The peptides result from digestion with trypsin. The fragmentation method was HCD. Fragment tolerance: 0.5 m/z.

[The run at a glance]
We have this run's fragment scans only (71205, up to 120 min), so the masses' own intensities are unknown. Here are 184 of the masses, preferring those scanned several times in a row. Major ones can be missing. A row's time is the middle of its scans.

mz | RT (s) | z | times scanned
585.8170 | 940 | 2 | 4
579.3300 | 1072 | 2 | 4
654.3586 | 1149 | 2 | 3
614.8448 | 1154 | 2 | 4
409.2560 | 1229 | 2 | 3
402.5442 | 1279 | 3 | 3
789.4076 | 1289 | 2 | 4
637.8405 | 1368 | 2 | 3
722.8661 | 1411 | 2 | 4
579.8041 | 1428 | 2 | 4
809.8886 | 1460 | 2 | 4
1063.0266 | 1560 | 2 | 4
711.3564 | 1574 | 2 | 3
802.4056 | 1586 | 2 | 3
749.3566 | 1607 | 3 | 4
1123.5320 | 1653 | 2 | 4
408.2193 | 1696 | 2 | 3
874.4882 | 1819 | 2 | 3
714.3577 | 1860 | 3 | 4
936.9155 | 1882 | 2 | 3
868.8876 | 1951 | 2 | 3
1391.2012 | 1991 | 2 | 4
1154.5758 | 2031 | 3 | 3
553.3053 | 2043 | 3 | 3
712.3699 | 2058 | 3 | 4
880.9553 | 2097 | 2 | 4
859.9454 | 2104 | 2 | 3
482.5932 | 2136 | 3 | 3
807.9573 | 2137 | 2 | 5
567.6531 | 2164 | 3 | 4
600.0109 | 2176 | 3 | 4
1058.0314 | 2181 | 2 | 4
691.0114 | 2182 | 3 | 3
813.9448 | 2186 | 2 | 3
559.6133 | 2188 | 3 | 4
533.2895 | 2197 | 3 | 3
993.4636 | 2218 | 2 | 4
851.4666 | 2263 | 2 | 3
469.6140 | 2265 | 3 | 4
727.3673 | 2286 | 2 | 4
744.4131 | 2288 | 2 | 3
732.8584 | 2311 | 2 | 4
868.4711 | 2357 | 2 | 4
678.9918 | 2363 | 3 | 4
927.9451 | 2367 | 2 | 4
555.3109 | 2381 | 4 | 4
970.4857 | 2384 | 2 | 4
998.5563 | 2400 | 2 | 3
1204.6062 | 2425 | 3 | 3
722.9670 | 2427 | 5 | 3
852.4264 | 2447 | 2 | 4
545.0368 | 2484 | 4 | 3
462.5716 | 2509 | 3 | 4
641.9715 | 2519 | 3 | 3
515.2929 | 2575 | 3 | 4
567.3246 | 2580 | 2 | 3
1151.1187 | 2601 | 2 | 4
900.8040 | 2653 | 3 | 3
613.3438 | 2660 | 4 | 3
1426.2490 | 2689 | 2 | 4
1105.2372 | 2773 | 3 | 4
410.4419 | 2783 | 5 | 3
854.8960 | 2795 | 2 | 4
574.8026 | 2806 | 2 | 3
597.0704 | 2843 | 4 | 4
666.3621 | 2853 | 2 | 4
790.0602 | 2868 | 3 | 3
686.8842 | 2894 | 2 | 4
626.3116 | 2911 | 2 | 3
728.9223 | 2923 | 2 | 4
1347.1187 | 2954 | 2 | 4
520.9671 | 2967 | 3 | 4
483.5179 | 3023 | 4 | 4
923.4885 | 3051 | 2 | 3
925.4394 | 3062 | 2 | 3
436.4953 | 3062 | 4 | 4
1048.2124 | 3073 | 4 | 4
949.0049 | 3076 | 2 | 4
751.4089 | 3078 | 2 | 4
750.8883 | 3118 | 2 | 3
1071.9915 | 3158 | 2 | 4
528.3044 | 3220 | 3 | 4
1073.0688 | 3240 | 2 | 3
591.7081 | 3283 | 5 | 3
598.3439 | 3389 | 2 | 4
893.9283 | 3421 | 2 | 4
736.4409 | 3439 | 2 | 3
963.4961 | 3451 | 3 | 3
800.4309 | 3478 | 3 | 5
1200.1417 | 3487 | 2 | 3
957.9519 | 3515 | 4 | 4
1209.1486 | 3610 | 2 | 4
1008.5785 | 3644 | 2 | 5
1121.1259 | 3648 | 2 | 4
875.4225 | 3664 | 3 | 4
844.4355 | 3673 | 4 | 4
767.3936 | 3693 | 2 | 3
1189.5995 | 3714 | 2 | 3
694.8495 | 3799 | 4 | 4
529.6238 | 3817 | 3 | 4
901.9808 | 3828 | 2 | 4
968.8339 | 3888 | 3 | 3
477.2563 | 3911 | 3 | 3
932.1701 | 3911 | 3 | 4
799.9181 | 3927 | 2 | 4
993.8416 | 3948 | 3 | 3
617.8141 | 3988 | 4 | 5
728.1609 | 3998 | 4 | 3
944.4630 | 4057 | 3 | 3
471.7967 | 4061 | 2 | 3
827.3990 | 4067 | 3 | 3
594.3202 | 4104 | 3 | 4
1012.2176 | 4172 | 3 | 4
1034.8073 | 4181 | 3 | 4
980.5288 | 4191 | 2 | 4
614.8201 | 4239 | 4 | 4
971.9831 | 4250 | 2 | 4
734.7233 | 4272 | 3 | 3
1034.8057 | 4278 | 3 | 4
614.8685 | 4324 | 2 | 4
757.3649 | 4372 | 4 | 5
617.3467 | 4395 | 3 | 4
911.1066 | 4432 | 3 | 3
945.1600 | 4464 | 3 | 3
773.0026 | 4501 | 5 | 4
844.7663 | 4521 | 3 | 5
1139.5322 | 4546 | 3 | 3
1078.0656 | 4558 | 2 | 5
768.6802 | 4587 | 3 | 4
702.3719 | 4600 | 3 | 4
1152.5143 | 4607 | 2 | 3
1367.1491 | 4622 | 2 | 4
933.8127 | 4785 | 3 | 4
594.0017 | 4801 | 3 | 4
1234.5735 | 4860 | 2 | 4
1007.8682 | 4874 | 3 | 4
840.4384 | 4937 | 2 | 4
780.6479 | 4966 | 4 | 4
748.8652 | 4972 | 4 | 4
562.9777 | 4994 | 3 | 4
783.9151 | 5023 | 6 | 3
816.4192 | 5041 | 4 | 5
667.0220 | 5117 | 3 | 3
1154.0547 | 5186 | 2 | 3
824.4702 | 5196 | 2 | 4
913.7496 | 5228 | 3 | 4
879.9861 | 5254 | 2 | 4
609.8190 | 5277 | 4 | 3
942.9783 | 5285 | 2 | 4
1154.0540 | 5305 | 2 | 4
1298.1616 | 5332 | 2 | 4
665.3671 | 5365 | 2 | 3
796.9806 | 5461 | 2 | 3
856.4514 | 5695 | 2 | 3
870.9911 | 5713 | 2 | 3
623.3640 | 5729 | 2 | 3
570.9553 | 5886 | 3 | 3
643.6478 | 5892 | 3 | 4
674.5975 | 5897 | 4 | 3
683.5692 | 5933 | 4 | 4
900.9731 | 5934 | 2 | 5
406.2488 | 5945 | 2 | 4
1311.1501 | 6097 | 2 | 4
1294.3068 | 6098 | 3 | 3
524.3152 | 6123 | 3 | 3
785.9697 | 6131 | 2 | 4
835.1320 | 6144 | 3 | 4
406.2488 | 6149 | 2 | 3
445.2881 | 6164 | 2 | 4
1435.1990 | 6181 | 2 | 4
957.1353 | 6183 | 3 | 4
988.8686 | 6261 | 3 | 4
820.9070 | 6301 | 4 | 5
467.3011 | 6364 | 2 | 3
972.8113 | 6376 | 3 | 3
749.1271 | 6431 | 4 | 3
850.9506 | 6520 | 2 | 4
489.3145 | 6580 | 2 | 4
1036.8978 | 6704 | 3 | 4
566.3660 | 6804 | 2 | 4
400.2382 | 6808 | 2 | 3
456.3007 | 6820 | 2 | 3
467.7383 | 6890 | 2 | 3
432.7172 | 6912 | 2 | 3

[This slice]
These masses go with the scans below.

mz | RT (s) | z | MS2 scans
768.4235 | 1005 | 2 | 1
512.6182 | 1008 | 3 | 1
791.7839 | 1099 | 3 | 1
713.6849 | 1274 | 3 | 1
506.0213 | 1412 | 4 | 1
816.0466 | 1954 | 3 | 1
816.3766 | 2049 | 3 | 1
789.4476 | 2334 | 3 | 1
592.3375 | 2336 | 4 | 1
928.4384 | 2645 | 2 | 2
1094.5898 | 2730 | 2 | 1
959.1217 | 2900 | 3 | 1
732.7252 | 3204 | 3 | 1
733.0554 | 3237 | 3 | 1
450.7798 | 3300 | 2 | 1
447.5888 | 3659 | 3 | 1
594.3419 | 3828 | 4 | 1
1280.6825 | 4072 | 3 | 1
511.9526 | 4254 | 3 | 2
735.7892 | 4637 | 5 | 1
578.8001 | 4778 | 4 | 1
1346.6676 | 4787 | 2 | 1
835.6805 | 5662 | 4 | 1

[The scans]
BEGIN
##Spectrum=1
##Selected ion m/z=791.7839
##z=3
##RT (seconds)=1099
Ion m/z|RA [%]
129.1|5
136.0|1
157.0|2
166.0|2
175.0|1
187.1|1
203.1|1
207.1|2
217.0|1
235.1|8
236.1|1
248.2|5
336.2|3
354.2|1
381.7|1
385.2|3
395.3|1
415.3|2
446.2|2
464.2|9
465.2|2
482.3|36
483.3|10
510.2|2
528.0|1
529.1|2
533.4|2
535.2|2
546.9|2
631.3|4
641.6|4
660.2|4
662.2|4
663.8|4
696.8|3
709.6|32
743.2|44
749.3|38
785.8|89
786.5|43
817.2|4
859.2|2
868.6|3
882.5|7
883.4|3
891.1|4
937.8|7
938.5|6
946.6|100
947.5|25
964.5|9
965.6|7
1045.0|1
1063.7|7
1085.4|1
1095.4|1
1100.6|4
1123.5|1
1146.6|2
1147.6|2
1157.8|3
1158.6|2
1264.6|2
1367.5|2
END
Peptide call: REEIERGQVLAKPGSIKPHTK
Est. probability: 0.99
Fragment ions:
946.6: b17^2
785.8: precursor-H2O^3
743.2: b20^3
482.3: y4
709.6: b19^3
483.3: y4+i
964.5: y9
464.2: y4-H2O
965.6: y9+i
882.5: b16^2
1063.7: b19^2
248.2: y2
641.6: b11^2
385.2: y3
510.2: b4-H2O
465.2: y4-H2O+i

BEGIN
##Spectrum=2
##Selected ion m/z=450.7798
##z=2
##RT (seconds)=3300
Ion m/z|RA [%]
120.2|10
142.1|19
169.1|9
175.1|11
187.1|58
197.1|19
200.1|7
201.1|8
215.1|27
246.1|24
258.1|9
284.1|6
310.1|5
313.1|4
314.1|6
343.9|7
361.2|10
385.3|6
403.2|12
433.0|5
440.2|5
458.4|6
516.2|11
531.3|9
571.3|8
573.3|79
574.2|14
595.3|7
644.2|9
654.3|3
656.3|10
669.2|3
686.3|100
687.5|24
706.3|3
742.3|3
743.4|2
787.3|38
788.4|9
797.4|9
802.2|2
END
Peptide call: LTVELLGR
Est. probability: 0.85
Fragment ions:
686.3: y6
187.1: a2
787.3: y7
215.1: b2
687.5: y6+i
197.1: b2-H2O
175.1: y1
788.4: y7+i
343.9: y6^2
458.4: y4
314.1: b3
385.3: y7-H2O^2
440.2: y4-H2O

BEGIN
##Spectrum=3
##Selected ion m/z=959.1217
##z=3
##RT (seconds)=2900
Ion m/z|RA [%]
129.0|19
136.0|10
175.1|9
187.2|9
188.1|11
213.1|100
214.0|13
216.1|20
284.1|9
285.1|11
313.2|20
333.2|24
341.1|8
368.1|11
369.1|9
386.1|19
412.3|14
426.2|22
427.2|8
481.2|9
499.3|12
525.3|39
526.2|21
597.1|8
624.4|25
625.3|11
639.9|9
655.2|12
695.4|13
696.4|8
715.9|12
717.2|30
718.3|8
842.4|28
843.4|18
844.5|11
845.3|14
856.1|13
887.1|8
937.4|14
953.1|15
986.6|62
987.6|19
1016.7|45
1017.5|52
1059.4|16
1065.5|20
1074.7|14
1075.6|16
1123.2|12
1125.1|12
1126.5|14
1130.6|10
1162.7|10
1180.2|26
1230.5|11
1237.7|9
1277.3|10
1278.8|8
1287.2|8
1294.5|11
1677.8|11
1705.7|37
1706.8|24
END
Peptide call: NTSTINN(deam)GTPQQAQSMAATIKPGDDWK
Est. probability: 0.85
Fragment ions:
986.6: y18^2
717.2: y6
1180.2: y22^2
333.2: y2
1065.5: y20^2
216.1: b2
386.1: b4-H2O
129.0: y1-H2O
1059.4: y9
953.1: precursor-H2O^3
845.3: y7
1123.2: y21^2
188.1: a2
285.1: b3-H2O
1130.6: y10
1287.2: y24^2

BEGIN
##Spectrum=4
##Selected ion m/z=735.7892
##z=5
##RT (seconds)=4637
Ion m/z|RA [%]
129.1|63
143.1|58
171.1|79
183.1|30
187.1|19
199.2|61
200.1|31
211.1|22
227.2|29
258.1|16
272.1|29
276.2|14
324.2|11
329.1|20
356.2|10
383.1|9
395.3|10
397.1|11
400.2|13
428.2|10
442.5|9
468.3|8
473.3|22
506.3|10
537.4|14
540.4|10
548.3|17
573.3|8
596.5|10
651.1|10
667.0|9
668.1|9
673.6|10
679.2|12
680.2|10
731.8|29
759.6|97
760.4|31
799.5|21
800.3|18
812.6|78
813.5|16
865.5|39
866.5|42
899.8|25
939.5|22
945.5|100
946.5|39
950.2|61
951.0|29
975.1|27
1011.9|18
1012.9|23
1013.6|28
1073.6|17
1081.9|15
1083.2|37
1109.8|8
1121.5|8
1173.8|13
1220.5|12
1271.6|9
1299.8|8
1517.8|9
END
Peptide call: VAAGEPLLAQQHIEGHYQVDPSLFKPNADFLLR isolated at M+1
Est. probability: 0.85
Fragment ions:
945.5: y8
759.6: y13^2
171.1: b2
143.1: a2
866.5: y15^2 or y22^3
946.5: y8+i
1083.2: y28^3
473.3: y8^2
1011.9: y17^2
548.3: y4
1073.6: y9
537.4: y9^2
1173.8: y20^2
400.2: a5
1220.5: y10
428.2: b5
1517.8: y13

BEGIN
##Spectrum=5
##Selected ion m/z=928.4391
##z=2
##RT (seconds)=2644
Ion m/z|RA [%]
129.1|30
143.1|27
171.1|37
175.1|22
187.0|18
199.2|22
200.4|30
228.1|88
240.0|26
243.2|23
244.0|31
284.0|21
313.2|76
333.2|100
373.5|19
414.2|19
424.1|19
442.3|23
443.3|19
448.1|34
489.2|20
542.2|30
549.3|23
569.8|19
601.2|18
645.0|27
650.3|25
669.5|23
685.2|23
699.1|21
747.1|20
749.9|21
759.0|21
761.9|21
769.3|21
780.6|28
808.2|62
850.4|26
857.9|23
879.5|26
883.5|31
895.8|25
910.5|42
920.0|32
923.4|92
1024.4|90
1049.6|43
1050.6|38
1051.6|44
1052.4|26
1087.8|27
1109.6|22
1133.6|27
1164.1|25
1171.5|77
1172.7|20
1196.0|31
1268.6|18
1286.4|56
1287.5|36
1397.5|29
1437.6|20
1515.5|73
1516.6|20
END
Peptide call: VAGITQDFTDGTTTN(deam)TGR
Est. probability: 0.98
Fragment ions:
333.2: y3
923.4: y9
1024.4: y10
228.1: b3
1171.5: y11
313.2: a4
1515.5: y14
808.2: y8
1286.4: y12
171.1: b2
1287.5: y12+i
448.1: y4
542.2: a6
1397.5: y13-NH3
143.1: a2
650.3: y6
442.3: b5
549.3: y5
175.1: y1
1172.7: y11+i
1516.6: y14+i
424.1: b5-H2O
414.2: a5
1268.6: y12-H2O

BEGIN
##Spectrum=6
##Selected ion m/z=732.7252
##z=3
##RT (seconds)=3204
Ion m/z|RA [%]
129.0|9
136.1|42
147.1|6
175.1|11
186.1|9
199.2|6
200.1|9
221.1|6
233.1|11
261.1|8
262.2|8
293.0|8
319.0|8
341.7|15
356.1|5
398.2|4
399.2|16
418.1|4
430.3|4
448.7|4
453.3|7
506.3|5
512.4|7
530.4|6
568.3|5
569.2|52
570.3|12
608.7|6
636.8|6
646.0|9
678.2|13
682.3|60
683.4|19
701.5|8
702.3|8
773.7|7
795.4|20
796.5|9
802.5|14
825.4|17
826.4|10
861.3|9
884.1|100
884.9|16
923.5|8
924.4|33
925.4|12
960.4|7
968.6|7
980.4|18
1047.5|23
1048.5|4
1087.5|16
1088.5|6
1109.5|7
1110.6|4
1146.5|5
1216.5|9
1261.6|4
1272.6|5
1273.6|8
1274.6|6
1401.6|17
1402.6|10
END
Peptide call: LFLGHGAEVYEGQIIGIHSR
Est. probability: 0.99
Fragment ions:
682.3: y6
569.2: y5
136.1: imm Y
924.4: b9
795.4: y7
683.4: y6+i
980.4: y9
1401.6: b13
825.4: b8
399.2: y3
1087.5: b10
341.7: y6^2
925.4: b9+i
570.3: y5+i
233.1: a2
175.1: y1
1402.6: b13+i
826.4: b8+i
200.1: y3^2
796.5: y7+i
646.0: y18^3 or b18^3
1216.5: b11
1273.6: b12
262.2: y2
701.5: b13^2
923.5: y8
261.1: b2
1109.5: y10
512.4: y4
1088.5: b10+i
636.8: y11^2
1274.6: b12+i
568.3: b5
356.1: b3-H2O
1272.6: y11
1110.6: y10+i
398.2: y7^2

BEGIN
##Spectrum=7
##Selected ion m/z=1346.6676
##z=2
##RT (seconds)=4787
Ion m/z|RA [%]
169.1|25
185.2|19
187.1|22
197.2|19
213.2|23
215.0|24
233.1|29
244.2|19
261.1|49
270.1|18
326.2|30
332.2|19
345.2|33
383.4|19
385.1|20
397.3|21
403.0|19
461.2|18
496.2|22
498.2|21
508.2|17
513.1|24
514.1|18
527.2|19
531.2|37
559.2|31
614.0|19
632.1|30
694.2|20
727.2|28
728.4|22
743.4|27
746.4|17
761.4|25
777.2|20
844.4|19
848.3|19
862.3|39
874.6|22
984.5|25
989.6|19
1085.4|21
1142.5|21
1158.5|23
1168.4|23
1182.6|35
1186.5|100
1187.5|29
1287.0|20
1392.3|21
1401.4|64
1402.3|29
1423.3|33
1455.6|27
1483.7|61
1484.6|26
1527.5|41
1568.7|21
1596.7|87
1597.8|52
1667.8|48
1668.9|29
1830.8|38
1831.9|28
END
Peptide call: VLENAEGDRTTPSIIAYTQDGETLV
Est. probability: 0.99
Fragment ions:
1186.5: b11
1596.7: b15
1483.7: b14
1597.8: b15+i
1667.8: b16
862.3: y8
1830.8: b17
1668.9: b16+i
1187.5: b11+i
1831.9: b17+i
1484.6: b14+i
984.5: b9
761.4: y7
213.2: b2
1168.4: b11-H2O
1158.5: a11
1085.4: b10
1568.7: a15
332.2: y3
527.2: b5
185.2: a2
844.4: y8-H2O
461.2: y4

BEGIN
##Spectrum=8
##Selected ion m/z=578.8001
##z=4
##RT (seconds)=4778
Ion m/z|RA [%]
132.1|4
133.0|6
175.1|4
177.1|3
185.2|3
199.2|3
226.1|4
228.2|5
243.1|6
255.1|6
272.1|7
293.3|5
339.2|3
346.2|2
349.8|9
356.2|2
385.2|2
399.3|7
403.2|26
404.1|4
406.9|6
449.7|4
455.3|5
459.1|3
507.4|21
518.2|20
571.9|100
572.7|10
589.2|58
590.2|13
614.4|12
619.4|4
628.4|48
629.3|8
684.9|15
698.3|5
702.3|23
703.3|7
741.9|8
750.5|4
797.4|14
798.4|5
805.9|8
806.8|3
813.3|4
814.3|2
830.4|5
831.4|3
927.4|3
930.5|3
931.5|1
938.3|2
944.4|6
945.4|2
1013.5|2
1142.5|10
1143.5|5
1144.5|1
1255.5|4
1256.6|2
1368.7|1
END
Peptide call: SRGFHLVTDEILNQLADMPR
Est. probability: 0.99
Fragment ions:
571.9: b10^2
589.2: y5
628.4: b11^2
403.2: y3
702.3: y6
507.4: b9^2
518.2: y4
684.9: b12^2
797.4: b7
590.2: y5+i
1142.5: b10
349.8: b6^2
741.9: b13^2
805.9: b14^2
399.3: b7^2
272.1: y2
703.3: y6+i
255.1: y2-NH3
944.4: y8
830.4: y7
293.3: b5^2
1143.5: b10+i
798.4: b7+i
698.3: b6
619.4: b11-H2O^2
404.1: y3+i
449.7: b8^2
813.3: y7-NH3
175.1: y1
226.1: b2-H2O
1255.5: b11
927.4: y8-NH3
831.4: y7+i
385.2: y3-H2O
814.3: y7-NH3+i
1256.6: b11+i
945.4: y8+i
1013.5: b9
1368.7: b12

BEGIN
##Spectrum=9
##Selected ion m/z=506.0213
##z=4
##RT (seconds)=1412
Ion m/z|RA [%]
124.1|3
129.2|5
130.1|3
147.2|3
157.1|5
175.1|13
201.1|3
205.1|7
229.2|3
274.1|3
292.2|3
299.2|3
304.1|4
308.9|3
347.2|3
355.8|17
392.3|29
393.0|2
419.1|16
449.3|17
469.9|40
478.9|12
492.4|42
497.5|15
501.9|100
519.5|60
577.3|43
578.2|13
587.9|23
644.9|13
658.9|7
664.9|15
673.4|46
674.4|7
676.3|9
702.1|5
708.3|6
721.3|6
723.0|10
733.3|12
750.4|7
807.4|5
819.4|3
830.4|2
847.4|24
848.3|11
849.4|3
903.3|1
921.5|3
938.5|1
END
Peptide call: RMFAAVGNHVVELHRER
Est. probability: 0.99
Fragment ions:
519.5: y8^2
673.4: y11^2
577.3: b5
492.4: b9^2
469.9: y7^2
392.3: y9^3
847.4: b8
587.9: y9^2
355.8: y5^2
449.3: y11^3
578.2: b5+i
644.9: y10^2
175.1: y1
733.3: b7
848.3: b8+i
723.0: y12^2
676.3: b6
157.1: y1-H2O
304.1: y2
299.2: y4^2
921.5: y7-NH3
938.5: y7

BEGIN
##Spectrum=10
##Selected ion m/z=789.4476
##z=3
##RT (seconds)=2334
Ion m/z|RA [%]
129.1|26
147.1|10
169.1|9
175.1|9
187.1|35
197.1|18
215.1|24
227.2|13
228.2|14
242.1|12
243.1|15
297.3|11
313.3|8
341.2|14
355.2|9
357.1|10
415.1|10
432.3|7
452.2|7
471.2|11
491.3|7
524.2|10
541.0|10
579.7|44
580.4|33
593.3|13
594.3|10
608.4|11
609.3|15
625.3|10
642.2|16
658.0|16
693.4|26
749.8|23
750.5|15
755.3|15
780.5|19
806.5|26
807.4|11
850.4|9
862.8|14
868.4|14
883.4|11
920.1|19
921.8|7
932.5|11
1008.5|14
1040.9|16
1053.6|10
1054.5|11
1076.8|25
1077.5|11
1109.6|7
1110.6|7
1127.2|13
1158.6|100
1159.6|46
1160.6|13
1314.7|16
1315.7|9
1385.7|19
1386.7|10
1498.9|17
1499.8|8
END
Peptide call: ITANQNLIIAGVPESEKAKIEK
Est. probability: 0.99
Fragment ions:
1158.6: y10
1159.6: y10+i
579.7: y10^2
187.1: a2
806.5: y15^2
129.1: y1-H2O
693.4: y13^2
1076.8: y20^2
215.1: b2
749.8: y14^2
1385.7: y13
920.1: y17^2
197.1: b2-H2O
1498.9: y14
642.2: b6
658.0: y12^2
1314.7: y12
755.3: b7
868.4: b8
862.8: y16^2
1127.2: y21^2
932.5: y8
1386.7: y13+i
625.3: b6-NH3
147.1: y1
1315.7: y12+i
850.4: b8-H2O
1499.8: y14+i
1110.6: b21^2
491.3: b9^2
1109.6: b11

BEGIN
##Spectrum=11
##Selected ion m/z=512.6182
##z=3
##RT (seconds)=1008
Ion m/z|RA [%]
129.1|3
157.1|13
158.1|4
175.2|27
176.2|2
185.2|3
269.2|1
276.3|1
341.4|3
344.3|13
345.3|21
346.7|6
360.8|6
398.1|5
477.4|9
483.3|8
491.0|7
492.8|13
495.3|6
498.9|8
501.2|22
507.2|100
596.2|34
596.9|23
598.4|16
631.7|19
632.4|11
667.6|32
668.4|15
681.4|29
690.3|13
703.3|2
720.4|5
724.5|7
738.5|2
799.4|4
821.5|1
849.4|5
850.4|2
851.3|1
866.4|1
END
Peptide call: ALREIHERADAVR
Est. probability: 0.99
Fragment ions:
596.2: b10^2
667.6: y11-H2O^2
681.4: b12^2
175.2: y1
345.3: y3
631.7: b11^2
598.4: y10^2
157.1: a2 or y1-H2O
344.3: y6^2
477.4: y8^2
360.8: b6^2
849.4: b7
720.4: b6
398.1: b10^3
799.4: y7-NH3
185.2: b2
341.4: b3
850.4: b7+i

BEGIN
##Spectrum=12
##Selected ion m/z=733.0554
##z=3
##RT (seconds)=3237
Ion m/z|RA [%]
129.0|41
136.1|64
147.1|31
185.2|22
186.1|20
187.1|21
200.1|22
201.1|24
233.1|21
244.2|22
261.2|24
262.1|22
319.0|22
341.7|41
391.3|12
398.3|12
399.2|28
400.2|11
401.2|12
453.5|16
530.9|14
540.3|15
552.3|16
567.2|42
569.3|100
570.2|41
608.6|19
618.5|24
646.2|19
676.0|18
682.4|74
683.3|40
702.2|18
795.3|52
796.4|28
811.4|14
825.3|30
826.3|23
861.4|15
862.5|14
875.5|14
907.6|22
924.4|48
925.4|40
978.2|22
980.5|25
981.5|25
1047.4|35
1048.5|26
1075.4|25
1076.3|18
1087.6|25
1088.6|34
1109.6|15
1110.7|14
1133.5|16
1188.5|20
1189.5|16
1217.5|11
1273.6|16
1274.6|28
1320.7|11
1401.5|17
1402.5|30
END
Peptide call: LFLGHGAEVYEGQIIGIHSR isolated at M+1
Est. probability: 0.80
Fragment ions:
569.3: y5
682.4: y6
136.1: imm Y
795.3: y7
924.4: b9
341.7: y6^2
570.2: y5+i
683.3: y6+i
825.3: b8
399.2: y3
796.4: y7+i
980.5: y9
1087.6: b10
261.2: b2
200.1: y3^2
262.1: y2
233.1: a2
608.6: b11^2 or y17^3
1401.5: b13
1273.6: b12
540.3: a5
1109.6: y10
398.3: y7^2
400.2: y3+i

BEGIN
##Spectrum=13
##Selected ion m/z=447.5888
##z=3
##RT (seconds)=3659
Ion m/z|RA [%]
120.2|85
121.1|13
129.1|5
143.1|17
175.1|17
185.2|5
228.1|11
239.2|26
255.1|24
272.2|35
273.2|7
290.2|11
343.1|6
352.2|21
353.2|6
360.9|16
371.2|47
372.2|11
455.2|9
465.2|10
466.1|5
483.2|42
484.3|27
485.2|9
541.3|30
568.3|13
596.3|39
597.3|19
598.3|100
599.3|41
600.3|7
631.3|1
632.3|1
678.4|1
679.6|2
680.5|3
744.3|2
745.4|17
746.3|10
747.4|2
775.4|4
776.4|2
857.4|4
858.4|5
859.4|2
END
Peptide call: HTLMLFGGIVPR
Est. probability: 0.99
Fragment ions:
598.3: y6
371.2: y3
483.2: b4
599.3: y6+i
596.3: b5
272.2: y2
541.3: y5
484.3: y4
239.2: b2
255.1: y2-NH3
352.2: b3
597.3: b5+i
175.1: y1
745.4: y7
568.3: a5
746.3: y7+i
465.2: b4-H2O
455.2: a4
485.2: y4+i
858.4: y8
857.4: b8
859.4: y8+i

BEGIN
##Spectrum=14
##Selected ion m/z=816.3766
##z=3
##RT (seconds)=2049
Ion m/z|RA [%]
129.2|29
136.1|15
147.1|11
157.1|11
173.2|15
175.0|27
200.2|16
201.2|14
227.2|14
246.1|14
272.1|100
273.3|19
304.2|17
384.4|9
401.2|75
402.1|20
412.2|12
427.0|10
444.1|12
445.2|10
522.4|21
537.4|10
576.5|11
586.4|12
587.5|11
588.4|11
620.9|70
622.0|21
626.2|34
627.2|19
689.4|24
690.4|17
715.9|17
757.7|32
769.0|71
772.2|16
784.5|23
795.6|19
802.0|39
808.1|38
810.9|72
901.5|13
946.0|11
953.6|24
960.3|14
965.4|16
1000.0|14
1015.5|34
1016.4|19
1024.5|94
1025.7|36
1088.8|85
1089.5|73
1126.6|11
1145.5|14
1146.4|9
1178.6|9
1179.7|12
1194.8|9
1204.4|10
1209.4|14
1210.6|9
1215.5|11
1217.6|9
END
Peptide call: unknown

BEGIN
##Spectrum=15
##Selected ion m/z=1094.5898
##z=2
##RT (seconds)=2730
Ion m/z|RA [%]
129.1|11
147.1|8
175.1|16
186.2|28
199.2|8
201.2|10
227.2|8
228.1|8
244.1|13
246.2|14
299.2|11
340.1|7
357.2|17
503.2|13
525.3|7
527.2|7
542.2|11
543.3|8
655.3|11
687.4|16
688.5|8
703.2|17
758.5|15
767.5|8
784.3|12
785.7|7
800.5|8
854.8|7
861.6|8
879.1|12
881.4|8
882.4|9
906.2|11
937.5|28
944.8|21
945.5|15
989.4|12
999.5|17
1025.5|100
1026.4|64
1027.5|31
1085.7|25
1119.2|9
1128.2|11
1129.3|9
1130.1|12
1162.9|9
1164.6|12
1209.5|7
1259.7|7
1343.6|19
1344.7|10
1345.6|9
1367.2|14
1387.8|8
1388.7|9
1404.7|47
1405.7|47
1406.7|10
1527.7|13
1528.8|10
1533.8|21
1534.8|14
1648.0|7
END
Peptide call: GQIQDIEPEQIHLAIKEAR
Est. probability: 0.99
Fragment ions:
1405.7: y12+i
1404.7: y12
937.5: y8
186.2: b2
1085.7: precursor-H2O^2
1533.8: y13
357.2: y3-H2O
703.2: y12^2
687.4: y6
175.1: y1
758.5: y13-H2O^2
1534.8: y13+i
246.2: y2
503.2: y4
784.3: b7
655.3: b6
299.2: b3
542.2: b5
1388.7: b12
800.5: y7
228.1: y2-H2O
688.5: y6+i
881.4: b8
1387.8: y12-NH3
525.3: b5-NH3

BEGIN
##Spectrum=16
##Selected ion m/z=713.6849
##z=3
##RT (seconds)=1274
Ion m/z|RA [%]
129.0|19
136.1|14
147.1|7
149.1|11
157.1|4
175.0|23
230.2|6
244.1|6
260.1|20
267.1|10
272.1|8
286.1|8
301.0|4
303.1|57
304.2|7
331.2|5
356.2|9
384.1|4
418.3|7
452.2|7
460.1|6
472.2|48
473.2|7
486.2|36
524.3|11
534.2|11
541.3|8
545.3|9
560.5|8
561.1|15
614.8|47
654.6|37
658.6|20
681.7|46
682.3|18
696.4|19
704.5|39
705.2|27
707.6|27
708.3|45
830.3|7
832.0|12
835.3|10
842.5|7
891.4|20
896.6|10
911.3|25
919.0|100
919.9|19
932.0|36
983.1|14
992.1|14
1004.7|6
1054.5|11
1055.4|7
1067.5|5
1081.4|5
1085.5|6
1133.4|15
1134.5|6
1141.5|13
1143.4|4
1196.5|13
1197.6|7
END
Peptide call: MQAEAQHDRELRELEQR
Est. probability: 0.99
Fragment ions:
919.0: b15^2
303.1: y2
472.2: y7^2
614.8: y9^2
707.6: precursor-H2O^3
911.3: b8
175.0: y1
260.1: b2
983.1: b16^2
1196.5: b10
534.2: b9^2
545.3: y4
286.1: y2-NH3
830.3: y6
1197.6: b10+i
1004.7: y16^2
460.1: b4
1067.5: b9
331.2: b3
157.1: y1-H2O

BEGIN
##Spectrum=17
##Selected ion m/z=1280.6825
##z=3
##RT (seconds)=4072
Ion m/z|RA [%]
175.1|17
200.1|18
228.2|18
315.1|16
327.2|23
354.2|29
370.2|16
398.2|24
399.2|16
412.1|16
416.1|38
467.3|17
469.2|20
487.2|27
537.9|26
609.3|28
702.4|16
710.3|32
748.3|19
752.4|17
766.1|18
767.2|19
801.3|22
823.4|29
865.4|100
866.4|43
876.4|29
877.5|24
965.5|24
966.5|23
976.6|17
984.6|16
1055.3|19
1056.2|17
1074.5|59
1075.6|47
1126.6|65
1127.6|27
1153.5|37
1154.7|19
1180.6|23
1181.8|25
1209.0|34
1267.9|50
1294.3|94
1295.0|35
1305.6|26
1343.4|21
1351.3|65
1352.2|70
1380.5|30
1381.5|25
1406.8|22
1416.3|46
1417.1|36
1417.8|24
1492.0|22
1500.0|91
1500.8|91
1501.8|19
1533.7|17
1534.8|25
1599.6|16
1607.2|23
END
Peptide call: VVQAASATLPTVPQKPSQNFQIQTTEPTPTQVYIR isolated at M+1
Est. probability: 0.50
Alternatives: VVQAASATLPTVPQKPSQNFQIQTTEPTPTQ(deam)VYIR 0.30
The 1 Da shift has two readings: isotope or deamidation.
Fragment ions under the best match:
1500.0: y26^2
1351.3: y23^2
1126.6: y19^2
1074.5: y9
1267.9: b24^2
1075.6: y9+i
1153.5: b22^2
876.4: y7
823.4: b9-H2O
609.3: b7-H2O
537.9: y9^2
398.2: b4
1607.2: y28^2
327.2: b3
1492.0: b15
469.2: b5
1533.7: y13
175.1: y1
370.2: a4

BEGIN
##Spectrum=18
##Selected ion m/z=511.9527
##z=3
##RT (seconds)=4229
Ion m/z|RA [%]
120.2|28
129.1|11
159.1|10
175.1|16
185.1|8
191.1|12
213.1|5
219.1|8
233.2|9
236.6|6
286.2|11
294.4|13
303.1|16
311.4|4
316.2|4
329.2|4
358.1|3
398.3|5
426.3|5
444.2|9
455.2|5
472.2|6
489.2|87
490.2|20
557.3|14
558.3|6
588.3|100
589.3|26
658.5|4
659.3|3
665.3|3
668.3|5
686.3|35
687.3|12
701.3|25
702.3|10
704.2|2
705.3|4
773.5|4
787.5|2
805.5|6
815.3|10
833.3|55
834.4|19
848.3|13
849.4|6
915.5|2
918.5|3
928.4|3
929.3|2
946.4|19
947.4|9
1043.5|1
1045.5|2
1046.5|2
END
Peptide call: KSIDLEFIVWQR
Est. probability: 0.99
Fragment ions:
588.3: y4
489.2: y3
833.3: b7
686.3: b6
120.2: imm F
589.3: y4+i
701.3: y5
490.2: y3+i
946.4: b8
834.4: b7+i
303.1: y2
175.1: y1
557.3: b5
848.3: y6
687.3: b6+i
702.3: y5+i
159.1: imm W
815.3: b7-H2O
947.4: b8+i
444.2: b4
472.2: y3-NH3
849.4: y6+i
558.3: b5+i
668.3: b6-H2O
426.3: b4-H2O
329.2: b3
928.4: b8-H2O
1045.5: b9
1046.5: b9+i
929.3: b8-H2O+i

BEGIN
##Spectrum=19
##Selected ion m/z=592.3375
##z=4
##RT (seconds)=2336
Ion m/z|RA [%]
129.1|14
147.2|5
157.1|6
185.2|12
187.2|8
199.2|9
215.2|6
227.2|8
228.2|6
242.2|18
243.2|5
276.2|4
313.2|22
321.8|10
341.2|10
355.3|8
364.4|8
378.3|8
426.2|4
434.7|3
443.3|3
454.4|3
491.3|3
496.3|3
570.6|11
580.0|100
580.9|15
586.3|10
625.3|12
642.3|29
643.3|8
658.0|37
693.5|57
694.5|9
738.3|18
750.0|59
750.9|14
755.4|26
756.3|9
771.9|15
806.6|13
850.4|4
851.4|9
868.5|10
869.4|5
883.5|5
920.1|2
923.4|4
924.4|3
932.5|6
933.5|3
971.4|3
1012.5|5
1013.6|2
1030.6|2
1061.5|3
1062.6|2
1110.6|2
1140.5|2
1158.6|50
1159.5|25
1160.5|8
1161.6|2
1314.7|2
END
The same neutral mass as scan 10, in a different charge state and at about the same time. Recurring here: that scan's y8, y10, y10^2, y12, y12^2, y13^2, y14^2 and y15^2.
Peptide call: ITANQNLIIAGVPESEKAKIEK
Est. probability: 0.99
Fragment ions:
580.0: y10^2
750.0: y14^2
693.5: y13^2
1158.6: y10
658.0: y12^2
642.3: b6
755.4: b7
1159.5: y10+i
738.3: b7-NH3
129.1: y1-H2O
806.6: y15^2
625.3: b6-NH3
321.8: b6^2
868.5: b8
851.4: b8-NH3
756.3: b7+i
643.3: b6+i
187.2: a2
215.2: b2
932.5: y8
147.2: y1
869.4: b8+i
850.4: b8-H2O
276.2: y2
933.5: y8+i
1061.5: y9
1140.5: y10-H2O
1110.6: b21^2
1062.6: y9+i
1314.7: y12

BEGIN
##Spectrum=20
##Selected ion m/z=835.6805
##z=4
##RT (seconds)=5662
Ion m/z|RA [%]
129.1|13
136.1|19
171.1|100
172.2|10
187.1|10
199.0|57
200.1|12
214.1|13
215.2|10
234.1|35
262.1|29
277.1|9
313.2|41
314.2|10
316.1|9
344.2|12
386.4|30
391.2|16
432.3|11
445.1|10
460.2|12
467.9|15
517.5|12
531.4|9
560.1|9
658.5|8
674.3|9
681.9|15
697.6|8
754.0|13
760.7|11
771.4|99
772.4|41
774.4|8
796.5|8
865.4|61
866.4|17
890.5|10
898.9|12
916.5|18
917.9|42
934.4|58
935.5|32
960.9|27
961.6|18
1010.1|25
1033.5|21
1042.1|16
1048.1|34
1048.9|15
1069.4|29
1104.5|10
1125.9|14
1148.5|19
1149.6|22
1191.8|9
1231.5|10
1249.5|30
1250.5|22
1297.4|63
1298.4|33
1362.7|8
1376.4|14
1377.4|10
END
Peptide call: VVNFEGTPDMIGKFVDVEITDVYPNSLRGK
Est. probability: 0.99
Fragment ions:
171.1: a2
771.4: y7
1297.4: y23^2
865.4: y23^3
934.4: y8
199.0: b2
917.9: y25^3
772.4: y7+i
313.2: b3
1048.1: y28^3
935.5: y8+i
1249.5: y11
386.4: y7^2
1069.4: y19^2
960.9: y26^3
1010.1: y27^3
1250.5: y11+i
1033.5: y9
1148.5: y10
136.1: imm Y
467.9: y8^2
681.9: y12^2
1376.4: y25^2
1125.9: y20^2
517.5: y9^2
460.2: b4
898.9: y24^3
1231.5: y11-H2O
674.3: y6
1362.7: y12

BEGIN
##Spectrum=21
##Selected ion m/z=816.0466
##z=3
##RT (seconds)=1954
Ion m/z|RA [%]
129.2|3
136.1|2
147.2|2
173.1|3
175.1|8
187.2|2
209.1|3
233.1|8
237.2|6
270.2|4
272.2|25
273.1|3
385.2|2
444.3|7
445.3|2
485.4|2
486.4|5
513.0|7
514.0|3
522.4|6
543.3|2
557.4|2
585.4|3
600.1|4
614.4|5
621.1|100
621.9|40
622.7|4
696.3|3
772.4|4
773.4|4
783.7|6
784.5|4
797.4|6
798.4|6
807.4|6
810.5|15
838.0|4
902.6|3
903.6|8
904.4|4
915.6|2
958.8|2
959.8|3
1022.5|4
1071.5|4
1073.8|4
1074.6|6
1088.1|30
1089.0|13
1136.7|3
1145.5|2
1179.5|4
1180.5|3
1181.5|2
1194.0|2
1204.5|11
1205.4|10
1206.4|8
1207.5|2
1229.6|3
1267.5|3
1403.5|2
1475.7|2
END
Peptide call: RENELEEAVMSDRDTGAAAEPR
Est. probability: 0.99
Fragment ions:
1088.1: b20^2
272.2: y2
810.5: precursor-H2O^3
175.1: y1
444.3: y9^2
522.4: y10^2
486.4: b8^2
772.4: y8
838.0: b14^2
959.8: y18^2
129.2: a1
1145.5: y21^2
543.3: y5
1475.7: y14
1403.5: b12

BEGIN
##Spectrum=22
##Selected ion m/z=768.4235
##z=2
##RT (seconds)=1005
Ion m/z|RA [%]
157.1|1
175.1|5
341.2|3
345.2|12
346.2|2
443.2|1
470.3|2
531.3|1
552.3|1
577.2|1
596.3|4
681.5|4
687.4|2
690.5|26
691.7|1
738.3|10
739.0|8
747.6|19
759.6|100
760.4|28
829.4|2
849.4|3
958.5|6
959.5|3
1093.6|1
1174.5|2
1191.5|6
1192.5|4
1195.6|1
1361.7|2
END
The same neutral mass as scan 11, in a different charge state and at about the same time. Shared peaks include scan 11's b3, b7, b10^2, b12^2, y1 and y3.
Peptide call: ALREIHERADAVR
Est. probability: 0.99
Fragment ions:
759.6: precursor-H2O^2
760.4: precursor-NH3^2
345.2: y3
1191.5: b10
175.1: y1
1192.5: b10+i
681.5: b12^2
596.3: b10^2
849.4: b7
341.2: b3
687.4: y6
1174.5: b10-NH3
470.3: b4
1361.7: b12
531.3: y5
1195.6: y10
443.2: y4-NH3

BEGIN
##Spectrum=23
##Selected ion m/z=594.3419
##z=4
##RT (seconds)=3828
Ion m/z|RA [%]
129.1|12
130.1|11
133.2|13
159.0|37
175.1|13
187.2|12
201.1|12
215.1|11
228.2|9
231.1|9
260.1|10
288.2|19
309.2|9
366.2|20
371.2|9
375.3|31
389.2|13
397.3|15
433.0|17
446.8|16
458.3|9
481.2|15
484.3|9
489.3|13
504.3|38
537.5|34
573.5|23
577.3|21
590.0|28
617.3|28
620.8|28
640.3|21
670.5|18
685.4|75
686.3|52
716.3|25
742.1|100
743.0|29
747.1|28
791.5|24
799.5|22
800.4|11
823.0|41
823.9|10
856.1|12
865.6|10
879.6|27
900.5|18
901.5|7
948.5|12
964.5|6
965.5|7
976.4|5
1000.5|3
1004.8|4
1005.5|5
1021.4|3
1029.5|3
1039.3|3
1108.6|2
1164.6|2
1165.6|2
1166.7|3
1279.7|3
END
Peptide call: LDHLGKEVLESRLPGILELSR
Est. probability: 0.98
Fragment ions:
742.1: y13^2
685.4: y12^2
823.0: b15^2
504.3: y4
375.3: y3
620.8: y11^2
590.0: precursor-H2O^4
617.3: y5
879.6: b16^2
716.3: y19^3
791.5: y14^2
577.3: y10^2
366.2: b3
670.5: y18^3
446.8: b8^2
397.3: b7^2
175.1: y1
856.1: y15^2
948.5: y17^2
201.1: a2
309.2: y5^2
1005.5: b9
1000.5: b18^2

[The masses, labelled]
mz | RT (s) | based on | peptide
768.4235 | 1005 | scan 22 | ALREIHERADAVR
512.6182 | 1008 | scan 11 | ALREIHERADAVR
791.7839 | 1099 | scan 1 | REEIERGQVLAKPGSIKPHTK
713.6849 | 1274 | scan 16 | MQAEAQHDRELRELEQR
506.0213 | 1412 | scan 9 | RMFAAVGNHVVELHRER
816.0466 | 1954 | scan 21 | RENELEEAVMSDRDTGAAAEPR
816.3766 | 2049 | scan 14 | no label
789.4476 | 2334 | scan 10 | ITANQNLIIAGVPESEKAKIEK
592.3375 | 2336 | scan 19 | ITANQNLIIAGVPESEKAKIEK
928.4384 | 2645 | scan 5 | VAGITQDFTDGTTTN(deam)TGR
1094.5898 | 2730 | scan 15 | GQIQDIEPEQIHLAIKEAR
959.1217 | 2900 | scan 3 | NTSTINN(deam)GTPQQAQSMAATIKPGDDWK
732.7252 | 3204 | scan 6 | LFLGHGAEVYEGQIIGIHSR
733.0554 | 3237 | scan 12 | LFLGHGAEVYEGQIIGIHSR isolated at M+1 (uncertain)
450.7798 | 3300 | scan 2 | LTVELLGR
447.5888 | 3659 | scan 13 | HTLMLFGGIVPR
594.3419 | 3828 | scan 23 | LDHLGKEVLESRLPGILELSR
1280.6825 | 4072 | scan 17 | VVQAASATLPTVPQKPSQNFQIQTTEPTPTQVYIR isolated at M+1 (only a guess)
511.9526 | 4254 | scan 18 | KSIDLEFIVWQR
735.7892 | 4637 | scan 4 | VAAGEPLLAQQHIEGHYQVDPSLFKPNADFLLR isolated at M+1
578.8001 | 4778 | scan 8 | SRGFHLVTDEILNQLADMPR
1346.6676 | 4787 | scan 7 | VLENAEGDRTTPSIIAYTQDGETLV
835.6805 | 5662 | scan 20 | VVNFEGTPDMIGKFVDVEITDVYPNSLRGK